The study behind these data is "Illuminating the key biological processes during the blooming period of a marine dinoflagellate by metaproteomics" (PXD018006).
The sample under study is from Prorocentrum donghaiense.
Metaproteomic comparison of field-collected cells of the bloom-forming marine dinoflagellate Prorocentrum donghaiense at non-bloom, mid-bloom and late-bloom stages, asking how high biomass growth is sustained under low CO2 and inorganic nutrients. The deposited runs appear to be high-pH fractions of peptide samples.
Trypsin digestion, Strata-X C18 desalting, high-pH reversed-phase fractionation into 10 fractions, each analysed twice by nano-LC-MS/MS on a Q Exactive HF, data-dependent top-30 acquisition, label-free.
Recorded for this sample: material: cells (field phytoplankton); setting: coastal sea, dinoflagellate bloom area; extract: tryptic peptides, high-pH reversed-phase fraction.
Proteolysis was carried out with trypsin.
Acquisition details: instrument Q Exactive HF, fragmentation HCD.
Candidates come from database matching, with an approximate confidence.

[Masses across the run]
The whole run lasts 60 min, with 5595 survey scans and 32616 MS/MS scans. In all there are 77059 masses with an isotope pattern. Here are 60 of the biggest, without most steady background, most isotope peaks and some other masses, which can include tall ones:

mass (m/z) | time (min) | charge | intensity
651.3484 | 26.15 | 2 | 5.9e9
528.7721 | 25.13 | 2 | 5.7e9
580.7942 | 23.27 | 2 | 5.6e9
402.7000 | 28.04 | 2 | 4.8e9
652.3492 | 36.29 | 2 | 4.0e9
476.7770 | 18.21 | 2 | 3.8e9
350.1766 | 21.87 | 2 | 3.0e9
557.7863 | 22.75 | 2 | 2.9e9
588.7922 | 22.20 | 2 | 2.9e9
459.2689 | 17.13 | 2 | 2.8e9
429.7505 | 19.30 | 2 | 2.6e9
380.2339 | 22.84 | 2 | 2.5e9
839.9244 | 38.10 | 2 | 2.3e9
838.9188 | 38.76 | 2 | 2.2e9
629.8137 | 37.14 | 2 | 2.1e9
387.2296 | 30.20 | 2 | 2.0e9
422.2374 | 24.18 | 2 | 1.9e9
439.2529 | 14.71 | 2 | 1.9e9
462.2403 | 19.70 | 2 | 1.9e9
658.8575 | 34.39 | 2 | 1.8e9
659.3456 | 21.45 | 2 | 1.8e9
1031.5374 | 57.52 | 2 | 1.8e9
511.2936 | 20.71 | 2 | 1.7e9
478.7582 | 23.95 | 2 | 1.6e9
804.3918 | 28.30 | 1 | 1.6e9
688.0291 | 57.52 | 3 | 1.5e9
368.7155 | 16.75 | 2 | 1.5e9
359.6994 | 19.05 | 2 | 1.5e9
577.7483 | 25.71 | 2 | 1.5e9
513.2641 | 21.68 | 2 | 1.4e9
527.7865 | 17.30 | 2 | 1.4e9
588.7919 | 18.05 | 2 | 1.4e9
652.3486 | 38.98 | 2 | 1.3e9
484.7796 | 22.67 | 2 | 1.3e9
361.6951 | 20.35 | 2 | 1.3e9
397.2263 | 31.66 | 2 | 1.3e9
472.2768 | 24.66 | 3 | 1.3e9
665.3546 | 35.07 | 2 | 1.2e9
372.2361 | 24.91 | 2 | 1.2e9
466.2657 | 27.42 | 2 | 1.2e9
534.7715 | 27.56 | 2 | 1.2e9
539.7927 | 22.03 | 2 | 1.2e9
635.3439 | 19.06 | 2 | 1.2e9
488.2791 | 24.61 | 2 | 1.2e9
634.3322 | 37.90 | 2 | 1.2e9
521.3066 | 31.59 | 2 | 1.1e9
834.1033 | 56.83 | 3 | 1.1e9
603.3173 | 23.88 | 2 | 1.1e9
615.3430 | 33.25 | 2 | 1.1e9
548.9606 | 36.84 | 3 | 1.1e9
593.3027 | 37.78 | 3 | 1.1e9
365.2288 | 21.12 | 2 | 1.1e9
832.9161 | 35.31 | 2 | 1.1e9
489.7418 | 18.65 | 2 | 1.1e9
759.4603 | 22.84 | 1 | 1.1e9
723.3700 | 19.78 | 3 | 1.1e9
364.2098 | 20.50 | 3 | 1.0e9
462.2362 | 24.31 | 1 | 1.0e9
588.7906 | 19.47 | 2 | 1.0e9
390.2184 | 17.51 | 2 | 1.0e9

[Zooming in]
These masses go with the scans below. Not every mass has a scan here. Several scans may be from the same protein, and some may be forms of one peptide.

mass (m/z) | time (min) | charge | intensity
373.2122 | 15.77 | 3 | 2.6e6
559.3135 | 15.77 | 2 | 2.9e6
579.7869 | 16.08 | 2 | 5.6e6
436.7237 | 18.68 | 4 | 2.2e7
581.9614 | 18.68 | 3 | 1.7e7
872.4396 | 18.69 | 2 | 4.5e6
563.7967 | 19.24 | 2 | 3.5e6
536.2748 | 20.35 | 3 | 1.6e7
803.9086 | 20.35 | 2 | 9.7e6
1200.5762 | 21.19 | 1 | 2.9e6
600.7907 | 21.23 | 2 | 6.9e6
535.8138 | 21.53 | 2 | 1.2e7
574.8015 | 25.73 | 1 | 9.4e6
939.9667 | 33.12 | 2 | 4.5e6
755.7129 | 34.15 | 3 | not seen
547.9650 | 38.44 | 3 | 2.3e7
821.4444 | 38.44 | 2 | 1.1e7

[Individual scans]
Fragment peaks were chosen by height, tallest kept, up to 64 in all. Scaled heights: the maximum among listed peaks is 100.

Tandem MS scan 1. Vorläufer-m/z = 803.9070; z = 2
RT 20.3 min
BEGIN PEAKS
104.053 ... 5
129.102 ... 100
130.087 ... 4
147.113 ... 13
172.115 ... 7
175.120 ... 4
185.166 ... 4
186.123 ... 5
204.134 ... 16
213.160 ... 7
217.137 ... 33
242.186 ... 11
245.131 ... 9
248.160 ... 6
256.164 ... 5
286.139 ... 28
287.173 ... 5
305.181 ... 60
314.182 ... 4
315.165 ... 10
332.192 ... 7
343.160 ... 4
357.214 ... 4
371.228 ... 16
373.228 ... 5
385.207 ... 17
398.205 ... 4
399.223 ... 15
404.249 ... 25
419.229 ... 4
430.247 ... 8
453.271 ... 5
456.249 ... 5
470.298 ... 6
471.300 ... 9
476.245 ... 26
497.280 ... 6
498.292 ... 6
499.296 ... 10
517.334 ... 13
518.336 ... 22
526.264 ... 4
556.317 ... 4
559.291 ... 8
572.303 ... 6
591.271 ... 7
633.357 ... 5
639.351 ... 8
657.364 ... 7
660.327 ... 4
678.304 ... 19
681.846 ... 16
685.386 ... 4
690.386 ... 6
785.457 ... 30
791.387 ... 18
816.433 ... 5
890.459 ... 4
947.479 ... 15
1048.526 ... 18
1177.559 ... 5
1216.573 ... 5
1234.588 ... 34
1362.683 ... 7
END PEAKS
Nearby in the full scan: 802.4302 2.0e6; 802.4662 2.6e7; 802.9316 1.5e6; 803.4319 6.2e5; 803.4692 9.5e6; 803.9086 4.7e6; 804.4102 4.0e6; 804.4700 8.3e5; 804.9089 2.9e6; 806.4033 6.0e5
Identified fragments: 129.102 is y1-18; 1234.588 is y13; 217.137 is a2; 476.245 is y5; 678.304 is y7; 791.387 is y8; 1048.526 is y11; 204.134 is y2; 681.846 is y14^2; 371.228 is internal TGVL; 947.479 is y10; 147.113 is y1; 315.165 is y3-17; 245.131 is b2; 559.291 is b5; 430.247 is b4; 1362.683 is y14; 591.271 is y6; 332.192 is y3; 186.123 is y2-18; 816.433 is b8; 104.053 is imm(M); 373.228 is b3; 456.249 is b9-18^2; 1177.559 is y12; 1216.573 is y13-18; 890.459 is y9; 130.087 is y1-17; 357.214 is internal GVLS; 314.182 is y3-18
Assignment: MLKGETGVLSDGSQGK
Conf.: near certain
Other contenders: none in contention

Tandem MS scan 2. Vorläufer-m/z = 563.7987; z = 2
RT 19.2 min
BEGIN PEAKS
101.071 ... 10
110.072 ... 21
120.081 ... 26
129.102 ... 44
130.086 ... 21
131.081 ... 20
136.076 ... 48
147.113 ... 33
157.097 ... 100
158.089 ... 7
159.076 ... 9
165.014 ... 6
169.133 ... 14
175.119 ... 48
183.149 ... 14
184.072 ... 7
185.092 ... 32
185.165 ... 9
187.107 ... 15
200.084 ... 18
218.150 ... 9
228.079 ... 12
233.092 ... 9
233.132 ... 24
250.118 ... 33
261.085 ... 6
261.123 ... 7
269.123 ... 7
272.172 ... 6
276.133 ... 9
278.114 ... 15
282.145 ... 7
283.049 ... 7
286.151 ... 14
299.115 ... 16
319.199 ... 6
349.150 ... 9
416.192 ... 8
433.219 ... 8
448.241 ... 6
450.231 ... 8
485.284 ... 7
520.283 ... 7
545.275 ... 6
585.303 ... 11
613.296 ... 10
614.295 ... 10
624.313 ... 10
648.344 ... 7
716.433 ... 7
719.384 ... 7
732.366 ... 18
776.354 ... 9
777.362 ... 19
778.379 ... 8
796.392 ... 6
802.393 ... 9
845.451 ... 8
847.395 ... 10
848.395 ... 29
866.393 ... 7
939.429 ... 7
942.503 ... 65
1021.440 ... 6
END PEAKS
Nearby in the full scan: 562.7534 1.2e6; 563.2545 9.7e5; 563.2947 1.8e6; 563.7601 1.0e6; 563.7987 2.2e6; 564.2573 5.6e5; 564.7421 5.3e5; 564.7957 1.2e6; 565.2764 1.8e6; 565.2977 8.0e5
Identified fragments: 157.097 is a2; 942.503 is y8; 129.102 is y1-18; 147.113 is y1; 185.092 is b2; 120.081 is imm(F); 130.086 is y1-17; 110.072 is imm(H); 732.366 is y6; 585.303 is y5; 624.313 is internal PIFHE; 218.150 is y2; 845.451 is y7; 520.283 is y9^2; 282.145 is b3; 448.241 is y4; 319.199 is y3
Assignment: SPPIFHETAK
Conf.: near certain
Other contenders: none in contention

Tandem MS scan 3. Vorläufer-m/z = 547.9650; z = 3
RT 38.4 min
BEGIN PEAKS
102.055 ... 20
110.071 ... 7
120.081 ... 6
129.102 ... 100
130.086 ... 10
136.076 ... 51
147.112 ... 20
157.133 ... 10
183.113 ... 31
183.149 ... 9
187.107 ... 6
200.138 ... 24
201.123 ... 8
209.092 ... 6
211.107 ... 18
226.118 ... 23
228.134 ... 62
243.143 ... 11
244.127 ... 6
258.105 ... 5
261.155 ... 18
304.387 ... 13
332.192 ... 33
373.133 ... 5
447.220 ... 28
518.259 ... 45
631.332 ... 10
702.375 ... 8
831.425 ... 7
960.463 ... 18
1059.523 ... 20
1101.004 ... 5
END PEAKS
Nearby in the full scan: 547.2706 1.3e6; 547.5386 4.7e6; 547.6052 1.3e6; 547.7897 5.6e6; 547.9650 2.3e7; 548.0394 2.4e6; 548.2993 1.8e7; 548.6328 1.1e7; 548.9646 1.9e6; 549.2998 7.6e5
Identified fragments: 129.102 is y1-18; 228.134 is b2; 518.259 is y5; 332.192 is y3; 447.220 is y4; 200.138 is a2; 102.055 is imm(E); 147.112 is y1; 1059.523 is y10; 211.107 is b2-17; 261.155 is y2; 960.463 is y9; 243.143 is y2-18; 631.332 is y6; 130.086 is y1-17; 702.375 is y7; 831.425 is y8; 244.127 is y2-17; 258.105 is internal ADA
Assignment: LNLNKVEEALADANK
Conf.: near certain
Other contenders: none in contention

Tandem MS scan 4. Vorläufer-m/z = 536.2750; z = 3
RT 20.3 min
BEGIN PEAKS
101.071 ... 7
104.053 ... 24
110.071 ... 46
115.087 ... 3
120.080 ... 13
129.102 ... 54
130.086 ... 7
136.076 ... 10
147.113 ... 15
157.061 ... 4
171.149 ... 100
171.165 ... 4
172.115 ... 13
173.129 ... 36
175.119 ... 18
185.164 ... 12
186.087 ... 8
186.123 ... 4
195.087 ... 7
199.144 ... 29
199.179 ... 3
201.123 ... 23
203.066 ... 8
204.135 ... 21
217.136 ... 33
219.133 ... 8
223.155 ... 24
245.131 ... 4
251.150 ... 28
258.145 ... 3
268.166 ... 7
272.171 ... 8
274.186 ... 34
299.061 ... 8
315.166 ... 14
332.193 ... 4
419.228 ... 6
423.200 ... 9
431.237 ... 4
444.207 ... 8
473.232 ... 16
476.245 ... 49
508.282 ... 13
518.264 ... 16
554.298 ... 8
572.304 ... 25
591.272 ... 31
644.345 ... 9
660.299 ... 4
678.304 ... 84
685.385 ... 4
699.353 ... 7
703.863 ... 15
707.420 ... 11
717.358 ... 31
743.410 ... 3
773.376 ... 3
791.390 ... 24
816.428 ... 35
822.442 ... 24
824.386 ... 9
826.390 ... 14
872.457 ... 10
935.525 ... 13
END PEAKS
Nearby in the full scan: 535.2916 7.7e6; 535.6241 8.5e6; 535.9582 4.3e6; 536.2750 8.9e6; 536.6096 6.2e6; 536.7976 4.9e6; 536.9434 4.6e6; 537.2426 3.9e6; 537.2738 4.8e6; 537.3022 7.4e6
The same neutral mass as scan 1, at another charge and at about the same time. Shared peaks include scan 1's b8, y1, y2, y3, y5, y6, y7 and y8.
Identified fragments: 678.304 is y7; 129.102 is y1-18; 476.245 is y5; 816.428 is b8; 217.136 is a2; 717.358 is b7; 591.272 is y6; 104.053 is imm(M); 791.390 is y8; 204.135 is y2; 147.113 is y1; 315.166 is y3-17; 872.457 is y9-18; 130.086 is y1-17; 101.071 is imm(Q); 699.353 is b7-18; 419.228 is y4; 245.131 is b2; 332.193 is y3; 186.123 is y2-18; 660.299 is y7-18; 773.376 is y8-18; 258.145 is internal TGV
Assignment: MLKGETGVLSDGSQGK
Conf.: near certain
Other contenders: none in contention

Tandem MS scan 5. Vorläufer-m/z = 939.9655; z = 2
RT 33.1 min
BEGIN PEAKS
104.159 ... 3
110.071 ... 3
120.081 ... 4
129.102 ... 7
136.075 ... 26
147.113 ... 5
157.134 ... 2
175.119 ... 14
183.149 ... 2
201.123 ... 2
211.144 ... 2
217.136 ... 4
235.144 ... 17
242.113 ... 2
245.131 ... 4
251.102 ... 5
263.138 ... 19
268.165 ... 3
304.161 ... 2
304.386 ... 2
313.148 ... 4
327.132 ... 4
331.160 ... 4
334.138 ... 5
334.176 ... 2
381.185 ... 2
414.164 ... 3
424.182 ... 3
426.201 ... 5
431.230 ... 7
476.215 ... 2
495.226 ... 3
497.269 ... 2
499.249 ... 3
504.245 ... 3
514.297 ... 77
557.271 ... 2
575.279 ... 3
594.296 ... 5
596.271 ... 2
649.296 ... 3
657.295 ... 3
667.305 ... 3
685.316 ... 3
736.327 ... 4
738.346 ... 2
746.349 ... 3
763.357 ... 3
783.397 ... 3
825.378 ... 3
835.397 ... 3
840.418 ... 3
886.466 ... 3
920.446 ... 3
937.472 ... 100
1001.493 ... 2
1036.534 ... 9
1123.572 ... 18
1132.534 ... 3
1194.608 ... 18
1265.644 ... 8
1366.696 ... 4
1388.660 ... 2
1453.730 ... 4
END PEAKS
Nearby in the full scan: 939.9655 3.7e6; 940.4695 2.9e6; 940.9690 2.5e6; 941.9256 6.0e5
Identified fragments: 937.472 is y9; 514.297 is y4; 136.075 is imm(Y); 263.138 is b2; 1194.608 is y12; 235.144 is a2; 175.119 is y1; 1036.534 is y10; 1265.644 is y13; 251.102 is internal YS; 426.201 is b3; 327.132 is internal YY; 1453.730 is y15; 245.131 is b2-18; 1366.696 is y14; 331.160 is internal TASA; 840.418 is y8; 920.446 is y9-17; 424.182 is internal PGGPD; 685.316 is b6; 825.378 is b8-18; 495.226 is b4-18; 414.164 is internal YYS; 667.305 is b6-18; 268.165 is internal AVP; 783.397 is y7; 304.161 is y2; 497.269 is y4-17; 596.271 is b5-18; 183.149 is internal PL-28; 211.144 is internal PL
Assignment: VYYSTASAVPGGPDPLER
Conf.: likely
Other contenders: VYYSTSAAVPGGPDPLER (long shot)
These differ by one swap of neighbours.

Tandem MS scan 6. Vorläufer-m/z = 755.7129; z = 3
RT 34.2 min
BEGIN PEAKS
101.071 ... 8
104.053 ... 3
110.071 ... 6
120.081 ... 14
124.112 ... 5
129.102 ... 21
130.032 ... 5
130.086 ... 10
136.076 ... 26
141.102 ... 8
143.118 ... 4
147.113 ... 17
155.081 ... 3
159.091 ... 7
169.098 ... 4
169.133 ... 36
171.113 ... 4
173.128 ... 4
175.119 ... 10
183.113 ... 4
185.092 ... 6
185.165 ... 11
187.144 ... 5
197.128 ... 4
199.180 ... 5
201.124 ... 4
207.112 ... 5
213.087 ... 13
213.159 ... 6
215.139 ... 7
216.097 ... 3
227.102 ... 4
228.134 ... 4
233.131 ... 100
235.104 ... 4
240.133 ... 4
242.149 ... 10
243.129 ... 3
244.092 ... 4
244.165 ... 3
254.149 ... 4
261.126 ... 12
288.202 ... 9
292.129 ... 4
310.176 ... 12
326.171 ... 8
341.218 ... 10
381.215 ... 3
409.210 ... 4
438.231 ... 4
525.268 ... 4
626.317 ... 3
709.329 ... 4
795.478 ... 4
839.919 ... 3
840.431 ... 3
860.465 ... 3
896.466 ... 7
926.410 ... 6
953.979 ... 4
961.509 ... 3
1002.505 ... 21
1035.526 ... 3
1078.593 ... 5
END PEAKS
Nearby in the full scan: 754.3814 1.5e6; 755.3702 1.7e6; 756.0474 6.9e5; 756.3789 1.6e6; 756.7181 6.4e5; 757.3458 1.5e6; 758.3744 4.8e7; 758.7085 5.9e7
Identified fragments: 233.131 is a2; 136.076 is imm(Y); 129.102 is y1-18; 1002.505 is y19^2; 147.113 is y1; 213.087 is internal PD; 310.176 is y2; 261.126 is b2; 185.165 is internal VI-28; 130.086 is y1-17; 326.171 is internal IPD; 141.102 is internal PA-28; 896.466 is y17^2; 215.139 is internal LT; 926.410 is y9; 213.159 is internal VI; 185.092 is internal PD-28; 187.144 is internal LT-28; 201.124 is internal TV; 197.128 is b2-64; 169.098 is internal PA; 173.128 is internal TV-28; 438.231 is y4; 525.268 is y5; 244.092 is internal NE; 953.979 is y18^2; 183.113 is internal TV-18; 292.129 is internal GAY; 409.210 is b4-64; 104.053 is imm(M); 216.097 is internal SGA; 626.317 is y6; 381.215 is y3; 839.919 is y16^2
Assignment: M(ox)IPDLTVIRPADGNETSGAYK with an M+1 precursor
Conf.: near certain
Other contenders: none in contention

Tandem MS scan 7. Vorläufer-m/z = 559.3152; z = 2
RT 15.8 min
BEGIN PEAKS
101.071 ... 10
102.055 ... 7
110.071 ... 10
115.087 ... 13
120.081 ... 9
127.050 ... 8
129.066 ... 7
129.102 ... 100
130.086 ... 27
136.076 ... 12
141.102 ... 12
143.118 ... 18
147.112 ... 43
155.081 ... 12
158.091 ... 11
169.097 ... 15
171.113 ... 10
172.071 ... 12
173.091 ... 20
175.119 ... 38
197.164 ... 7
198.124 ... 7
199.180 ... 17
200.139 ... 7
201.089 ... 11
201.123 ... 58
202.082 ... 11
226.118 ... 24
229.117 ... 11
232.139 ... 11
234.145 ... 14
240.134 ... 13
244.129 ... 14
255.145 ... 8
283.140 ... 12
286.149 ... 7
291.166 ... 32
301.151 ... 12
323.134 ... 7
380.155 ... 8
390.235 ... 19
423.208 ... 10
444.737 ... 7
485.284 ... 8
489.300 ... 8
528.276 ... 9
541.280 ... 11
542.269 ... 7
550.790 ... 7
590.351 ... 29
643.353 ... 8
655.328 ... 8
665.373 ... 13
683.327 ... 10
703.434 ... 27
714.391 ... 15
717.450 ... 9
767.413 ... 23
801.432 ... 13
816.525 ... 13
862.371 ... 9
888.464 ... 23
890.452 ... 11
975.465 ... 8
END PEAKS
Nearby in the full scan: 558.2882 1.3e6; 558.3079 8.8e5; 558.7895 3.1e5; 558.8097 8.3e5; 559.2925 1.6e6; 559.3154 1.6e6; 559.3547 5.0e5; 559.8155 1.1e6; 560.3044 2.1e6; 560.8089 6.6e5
Identified fragments: 129.102 is y1-18; 147.112 is y1; 291.166 is y3; 590.351 is y6; 130.086 is y1-17; 703.434 is y7; 226.118 is internal VGS-18; 390.235 is y4; 234.145 is y2; 244.129 is internal VGS; 172.071 is b2; 528.276 is b5; 489.300 is y5
Assignment: GNDKITVVGSK
Conf.: near certain
Other contenders: none in contention

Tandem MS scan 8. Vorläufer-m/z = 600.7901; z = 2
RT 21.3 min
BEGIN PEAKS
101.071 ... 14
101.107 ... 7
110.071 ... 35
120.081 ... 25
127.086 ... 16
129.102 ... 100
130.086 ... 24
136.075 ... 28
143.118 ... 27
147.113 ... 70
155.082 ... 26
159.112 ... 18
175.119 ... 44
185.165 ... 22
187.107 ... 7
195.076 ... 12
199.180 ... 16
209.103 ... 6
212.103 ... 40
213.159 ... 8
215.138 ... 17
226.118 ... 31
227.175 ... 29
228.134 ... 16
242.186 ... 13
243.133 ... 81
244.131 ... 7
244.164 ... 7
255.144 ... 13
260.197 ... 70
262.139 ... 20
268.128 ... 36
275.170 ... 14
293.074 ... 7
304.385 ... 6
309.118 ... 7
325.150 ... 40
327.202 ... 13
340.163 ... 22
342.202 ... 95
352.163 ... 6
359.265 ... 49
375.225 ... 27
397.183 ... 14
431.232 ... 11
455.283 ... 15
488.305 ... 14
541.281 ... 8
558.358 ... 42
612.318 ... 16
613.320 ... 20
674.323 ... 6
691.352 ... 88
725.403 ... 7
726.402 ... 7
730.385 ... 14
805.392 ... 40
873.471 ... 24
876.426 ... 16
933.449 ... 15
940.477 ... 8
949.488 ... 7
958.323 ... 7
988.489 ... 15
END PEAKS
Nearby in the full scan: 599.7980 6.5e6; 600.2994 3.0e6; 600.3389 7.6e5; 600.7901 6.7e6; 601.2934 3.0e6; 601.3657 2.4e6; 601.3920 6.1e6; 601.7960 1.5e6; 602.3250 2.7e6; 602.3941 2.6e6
Identified fragments: 691.352 is y6; 175.119 is y1; 325.150 is b4; 805.392 is y7; 212.103 is internal GPG; 268.128 is b3; 226.118 is internal PGA; 136.075 is imm(Y); 340.163 is internal PGAN; 876.426 is y8; 933.449 is y9; 431.232 is y4; 674.323 is y6-17
Assignment: (ac)-AGPGANPYAANR
Conf.: near certain
Other contenders: none in contention

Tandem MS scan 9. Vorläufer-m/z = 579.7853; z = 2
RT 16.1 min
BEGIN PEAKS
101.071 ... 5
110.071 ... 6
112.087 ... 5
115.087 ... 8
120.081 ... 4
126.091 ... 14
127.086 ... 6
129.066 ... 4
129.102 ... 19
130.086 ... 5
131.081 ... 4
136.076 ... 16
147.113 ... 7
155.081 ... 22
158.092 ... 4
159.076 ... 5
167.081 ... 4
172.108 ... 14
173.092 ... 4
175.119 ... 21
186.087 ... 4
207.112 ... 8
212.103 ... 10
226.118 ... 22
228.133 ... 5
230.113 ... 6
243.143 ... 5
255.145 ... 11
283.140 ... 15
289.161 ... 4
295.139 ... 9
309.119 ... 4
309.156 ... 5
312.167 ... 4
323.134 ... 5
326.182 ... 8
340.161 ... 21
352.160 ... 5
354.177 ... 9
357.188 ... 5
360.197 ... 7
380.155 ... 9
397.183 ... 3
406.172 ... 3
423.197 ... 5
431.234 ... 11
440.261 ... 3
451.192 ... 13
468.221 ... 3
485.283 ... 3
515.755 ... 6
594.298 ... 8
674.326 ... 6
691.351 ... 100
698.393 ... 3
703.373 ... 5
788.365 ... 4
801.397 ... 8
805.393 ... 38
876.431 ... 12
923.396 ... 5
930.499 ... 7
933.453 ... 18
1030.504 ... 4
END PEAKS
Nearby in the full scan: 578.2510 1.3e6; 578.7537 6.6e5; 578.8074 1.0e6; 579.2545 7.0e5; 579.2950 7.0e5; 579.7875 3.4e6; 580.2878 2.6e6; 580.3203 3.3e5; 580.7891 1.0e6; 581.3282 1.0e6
Against scan 8, this peptide measures about 42.01 Da lighter. The peaks in common include that scan's y1, y4, y6, y7, y8 and y9. Shifted by that mass: that scan's b3 to 226.118, b4 to 283.140.
Identified fragments: 691.351 is y6; 805.393 is y7; 155.081 is internal GP; 226.118 is b3; 175.119 is y1; 340.161 is internal PGAN; 933.453 is y9; 136.076 is imm(Y); 283.140 is b4; 451.192 is b6-17; 876.431 is y8; 255.145 is a4; 431.234 is y4; 212.103 is internal NP; 354.177 is b5; 326.182 is a5; 594.298 is y5; 360.197 is y3; 127.086 is internal GP-28; 515.755 is y10^2; 674.326 is y6-17; 101.071 is a2; 112.087 is imm(R-17); 158.092 is y1-17; 1030.504 is y10; 788.365 is y7-17; 186.087 is internal AN; 289.161 is y2; 129.066 is b2; 468.221 is b6
Assignment: AGPGANPYAANR
Conf.: near certain
Other contenders: none in contention

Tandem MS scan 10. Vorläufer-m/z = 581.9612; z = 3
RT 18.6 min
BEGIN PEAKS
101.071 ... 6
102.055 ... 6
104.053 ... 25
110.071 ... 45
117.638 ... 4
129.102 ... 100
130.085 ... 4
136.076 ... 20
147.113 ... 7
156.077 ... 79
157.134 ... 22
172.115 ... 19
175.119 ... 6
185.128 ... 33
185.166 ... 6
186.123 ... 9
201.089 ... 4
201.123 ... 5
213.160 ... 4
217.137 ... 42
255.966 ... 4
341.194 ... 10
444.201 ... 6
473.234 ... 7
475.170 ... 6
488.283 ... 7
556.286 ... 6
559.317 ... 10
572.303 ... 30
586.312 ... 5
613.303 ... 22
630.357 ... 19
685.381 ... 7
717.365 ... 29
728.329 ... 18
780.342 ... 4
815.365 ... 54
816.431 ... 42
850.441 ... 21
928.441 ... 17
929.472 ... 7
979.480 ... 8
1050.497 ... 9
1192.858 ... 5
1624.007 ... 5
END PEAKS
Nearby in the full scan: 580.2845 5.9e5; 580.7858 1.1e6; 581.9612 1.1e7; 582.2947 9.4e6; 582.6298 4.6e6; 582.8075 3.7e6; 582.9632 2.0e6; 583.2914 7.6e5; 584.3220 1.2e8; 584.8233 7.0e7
Relative to scan 4, the neutral mass is about 137.06 Da heavier. The peaks in common include that scan's b7 and b8. Shifted by that mass: scan 4's y2 to 341.194 (y3 here), y4 to 556.286 (y5 here), y5 to 613.303 (y6 here), y6 to 728.329 (y7 here), y7 to 815.365 (y8 here).
Identified fragments: 156.077 is y1; 815.365 is y8; 110.071 is imm(H); 217.137 is a2; 816.431 is b8; 717.365 is b7; 104.053 is imm(M); 613.303 is y6; 728.329 is y7; 928.441 is y9; 341.194 is y3; 186.123 is internal KG; 185.166 is internal VL-28; 556.286 is y5; 102.055 is imm(E); 101.071 is imm(Q); 201.123 is internal LS; 213.160 is internal VL
Assignment: MLKGETGVLSDGSQGKH
Conf.: near certain
Other contenders: none in contention
Apparently also in the isolation window: IAEGYAAAGAAAK/2 at m/z 582.31, with 147.113 is y1; 185.128 is b2; 488.283 is y6; 559.317 is y7; 630.357 is y8; 850.441 is y10; 979.480 is y11

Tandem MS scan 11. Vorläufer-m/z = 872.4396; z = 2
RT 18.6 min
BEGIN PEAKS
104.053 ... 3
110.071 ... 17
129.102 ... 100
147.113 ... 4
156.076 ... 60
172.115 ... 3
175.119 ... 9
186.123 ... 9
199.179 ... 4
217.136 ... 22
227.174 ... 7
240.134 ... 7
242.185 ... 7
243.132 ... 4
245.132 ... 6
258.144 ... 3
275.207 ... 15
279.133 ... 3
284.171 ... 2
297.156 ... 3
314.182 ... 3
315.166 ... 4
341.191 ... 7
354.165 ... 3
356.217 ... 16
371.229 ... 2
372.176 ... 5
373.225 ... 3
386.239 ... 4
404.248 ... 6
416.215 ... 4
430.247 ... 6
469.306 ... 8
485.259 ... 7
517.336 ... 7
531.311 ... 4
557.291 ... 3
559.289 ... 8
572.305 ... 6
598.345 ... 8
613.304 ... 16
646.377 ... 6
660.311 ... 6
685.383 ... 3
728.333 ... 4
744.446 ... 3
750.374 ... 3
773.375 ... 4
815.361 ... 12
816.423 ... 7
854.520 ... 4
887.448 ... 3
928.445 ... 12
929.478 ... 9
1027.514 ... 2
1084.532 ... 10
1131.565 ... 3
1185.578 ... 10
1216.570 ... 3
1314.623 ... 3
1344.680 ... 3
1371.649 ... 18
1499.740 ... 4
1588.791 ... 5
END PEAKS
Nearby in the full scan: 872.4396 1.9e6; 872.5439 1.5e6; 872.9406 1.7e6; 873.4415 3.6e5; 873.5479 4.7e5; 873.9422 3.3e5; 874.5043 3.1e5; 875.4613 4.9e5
The same neutral mass as scan 10, in a different charge state and at about the same time. Recurring here: scan 10's b8, y1, y3, y6, y7, y8 and y9.
Identified fragments: 156.076 is y1; 217.136 is a2; 1371.649 is y14; 110.071 is imm(H); 613.304 is y6; 815.361 is y8; 928.445 is y9; 1185.578 is y12; 1084.532 is y11; 186.123 is internal KG; 559.289 is b5; 242.185 is internal LK; 816.423 is b8; 341.191 is y3; 240.134 is internal TGV-18; 245.132 is b2; 430.247 is b4; 1588.791 is b16; 416.215 is internal KGET; 315.166 is internal KGE; 728.333 is y7; 1499.740 is y15; 1131.565 is b11; 750.374 is y15^2; 104.053 is imm(M); 314.182 is internal QGK; 258.144 is internal TGV; 373.225 is b3; 1314.623 is y13; 297.156 is internal KGE-18; 371.229 is internal TGVL; 1027.514 is y10; 284.171 is y2
Assignment: MLKGETGVLSDGSQGKH
Conf.: near certain
Other contenders: none in contention

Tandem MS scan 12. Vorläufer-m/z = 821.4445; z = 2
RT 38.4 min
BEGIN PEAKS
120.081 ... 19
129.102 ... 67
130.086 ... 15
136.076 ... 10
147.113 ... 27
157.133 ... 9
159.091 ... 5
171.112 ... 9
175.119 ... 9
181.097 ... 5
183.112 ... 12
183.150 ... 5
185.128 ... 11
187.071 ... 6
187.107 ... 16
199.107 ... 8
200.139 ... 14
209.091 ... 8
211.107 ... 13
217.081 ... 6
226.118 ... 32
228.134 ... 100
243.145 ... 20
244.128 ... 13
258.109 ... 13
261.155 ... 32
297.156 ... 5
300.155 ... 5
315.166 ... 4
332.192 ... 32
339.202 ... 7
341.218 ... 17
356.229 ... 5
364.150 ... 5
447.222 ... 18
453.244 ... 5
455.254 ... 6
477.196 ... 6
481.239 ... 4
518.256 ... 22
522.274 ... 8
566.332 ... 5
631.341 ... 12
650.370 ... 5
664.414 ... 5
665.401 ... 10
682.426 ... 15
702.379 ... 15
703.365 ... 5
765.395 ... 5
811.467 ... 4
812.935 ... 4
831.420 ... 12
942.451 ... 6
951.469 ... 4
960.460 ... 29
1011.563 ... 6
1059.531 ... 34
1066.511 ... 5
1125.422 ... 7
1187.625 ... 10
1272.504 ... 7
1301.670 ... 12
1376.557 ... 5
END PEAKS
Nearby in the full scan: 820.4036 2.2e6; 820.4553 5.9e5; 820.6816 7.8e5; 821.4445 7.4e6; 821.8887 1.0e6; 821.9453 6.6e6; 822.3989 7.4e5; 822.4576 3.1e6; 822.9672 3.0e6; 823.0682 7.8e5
Same neutral mass as scan 3, in a different charge state and at about the same time. The peaks in common include scan 3's y3, y4, y5, y6, y7, y8, y9 and y10.
Identified fragments: 228.134 is b2; 129.102 is y1-18; 1059.531 is y10; 261.155 is y2; 332.192 is y3; 960.460 is y9; 147.113 is y1; 518.256 is y5; 243.145 is y2-18; 447.222 is y4; 341.218 is b3; 130.086 is y1-17; 682.426 is b6; 702.379 is y7; 200.139 is a2; 244.128 is y2-17; 258.109 is internal ADA; 211.107 is b2-17; 631.341 is y6; 831.420 is y8; 1301.670 is y12; 185.128 is internal AL; 665.401 is b6-17; 1187.625 is y11; 157.133 is internal AL-28; 942.451 is y9-18; 187.071 is internal AD; 566.332 is b5-17; 356.229 is internal LNK; 664.414 is b6-18; 300.155 is internal LAD; 811.467 is b7; 812.935 is parent-17^2; 315.166 is y3-17
Assignment: LNLNKVEEALADANK
Conf.: near certain
Other contenders: none in contention

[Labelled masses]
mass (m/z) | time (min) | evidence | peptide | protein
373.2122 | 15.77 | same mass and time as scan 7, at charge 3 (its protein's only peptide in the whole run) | GNDKITVVGSK | Flavodoxin-like domain-containing protein (A0ABN9U9E5) (rests on one peptide)
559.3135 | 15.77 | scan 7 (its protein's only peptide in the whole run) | GNDKITVVGSK | Flavodoxin-like domain-containing protein (A0ABN9U9E5) (rests on one peptide)
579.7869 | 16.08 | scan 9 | AGPGANPYAANR | Peptidylprolyl isomerase (A0ABN9RYS9)
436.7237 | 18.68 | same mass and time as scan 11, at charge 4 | MLKGETGVLSDGSQGKH | transketolase (A0ABN9RKV8)
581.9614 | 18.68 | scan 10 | MLKGETGVLSDGSQGKH | transketolase (A0ABN9RKV8)
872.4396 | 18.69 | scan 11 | MLKGETGVLSDGSQGKH | transketolase (A0ABN9RKV8)
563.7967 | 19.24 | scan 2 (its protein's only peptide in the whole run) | SPPIFHETAK | CHORD domain-containing protein (A0ABN9SGP6) (rests on one peptide)
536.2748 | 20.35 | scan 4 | MLKGETGVLSDGSQGK | transketolase (A0ABN9RKV8)
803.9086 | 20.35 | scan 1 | MLKGETGVLSDGSQGK | transketolase (A0ABN9RKV8)
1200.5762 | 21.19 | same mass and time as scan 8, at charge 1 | (ac)-AGPGANPYAANR | Peptidylprolyl isomerase (A0ABN9RYS9)
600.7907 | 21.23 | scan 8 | (ac)-AGPGANPYAANR | Peptidylprolyl isomerase (A0ABN9RYS9)
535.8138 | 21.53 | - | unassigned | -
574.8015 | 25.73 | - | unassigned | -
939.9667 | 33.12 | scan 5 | VYYSTASAVPGGPDPLER (uncertain) | -
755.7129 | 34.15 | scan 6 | M(ox)IPDLTVIRPADGNETSGAYK with an M+1 precursor | transketolase (A0ABN9RKV8)
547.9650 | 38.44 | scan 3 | LNLNKVEEALADANK | Peptidylprolyl isomerase (A0ABN9RYS9)
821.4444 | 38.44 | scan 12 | LNLNKVEEALADANK | Peptidylprolyl isomerase (A0ABN9RYS9)

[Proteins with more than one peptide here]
- Scans 1, 4, 6, 10 and 11: 3 peptides of transketolase (PCOR1329_LOCUS21698, A0ABN9RKV8, Prorocentrum cordatum). These scans cover residues 587-607 and 759-775 of its 775 residues.
- Scans 3, 8, 9 and 12: 2 peptides of Peptidylprolyl isomerase (PCOR1329_LOCUS24327, A0ABN9RYS9, Prorocentrum cordatum). These scans cover residues 2-13 and 82-96 of its 167 residues.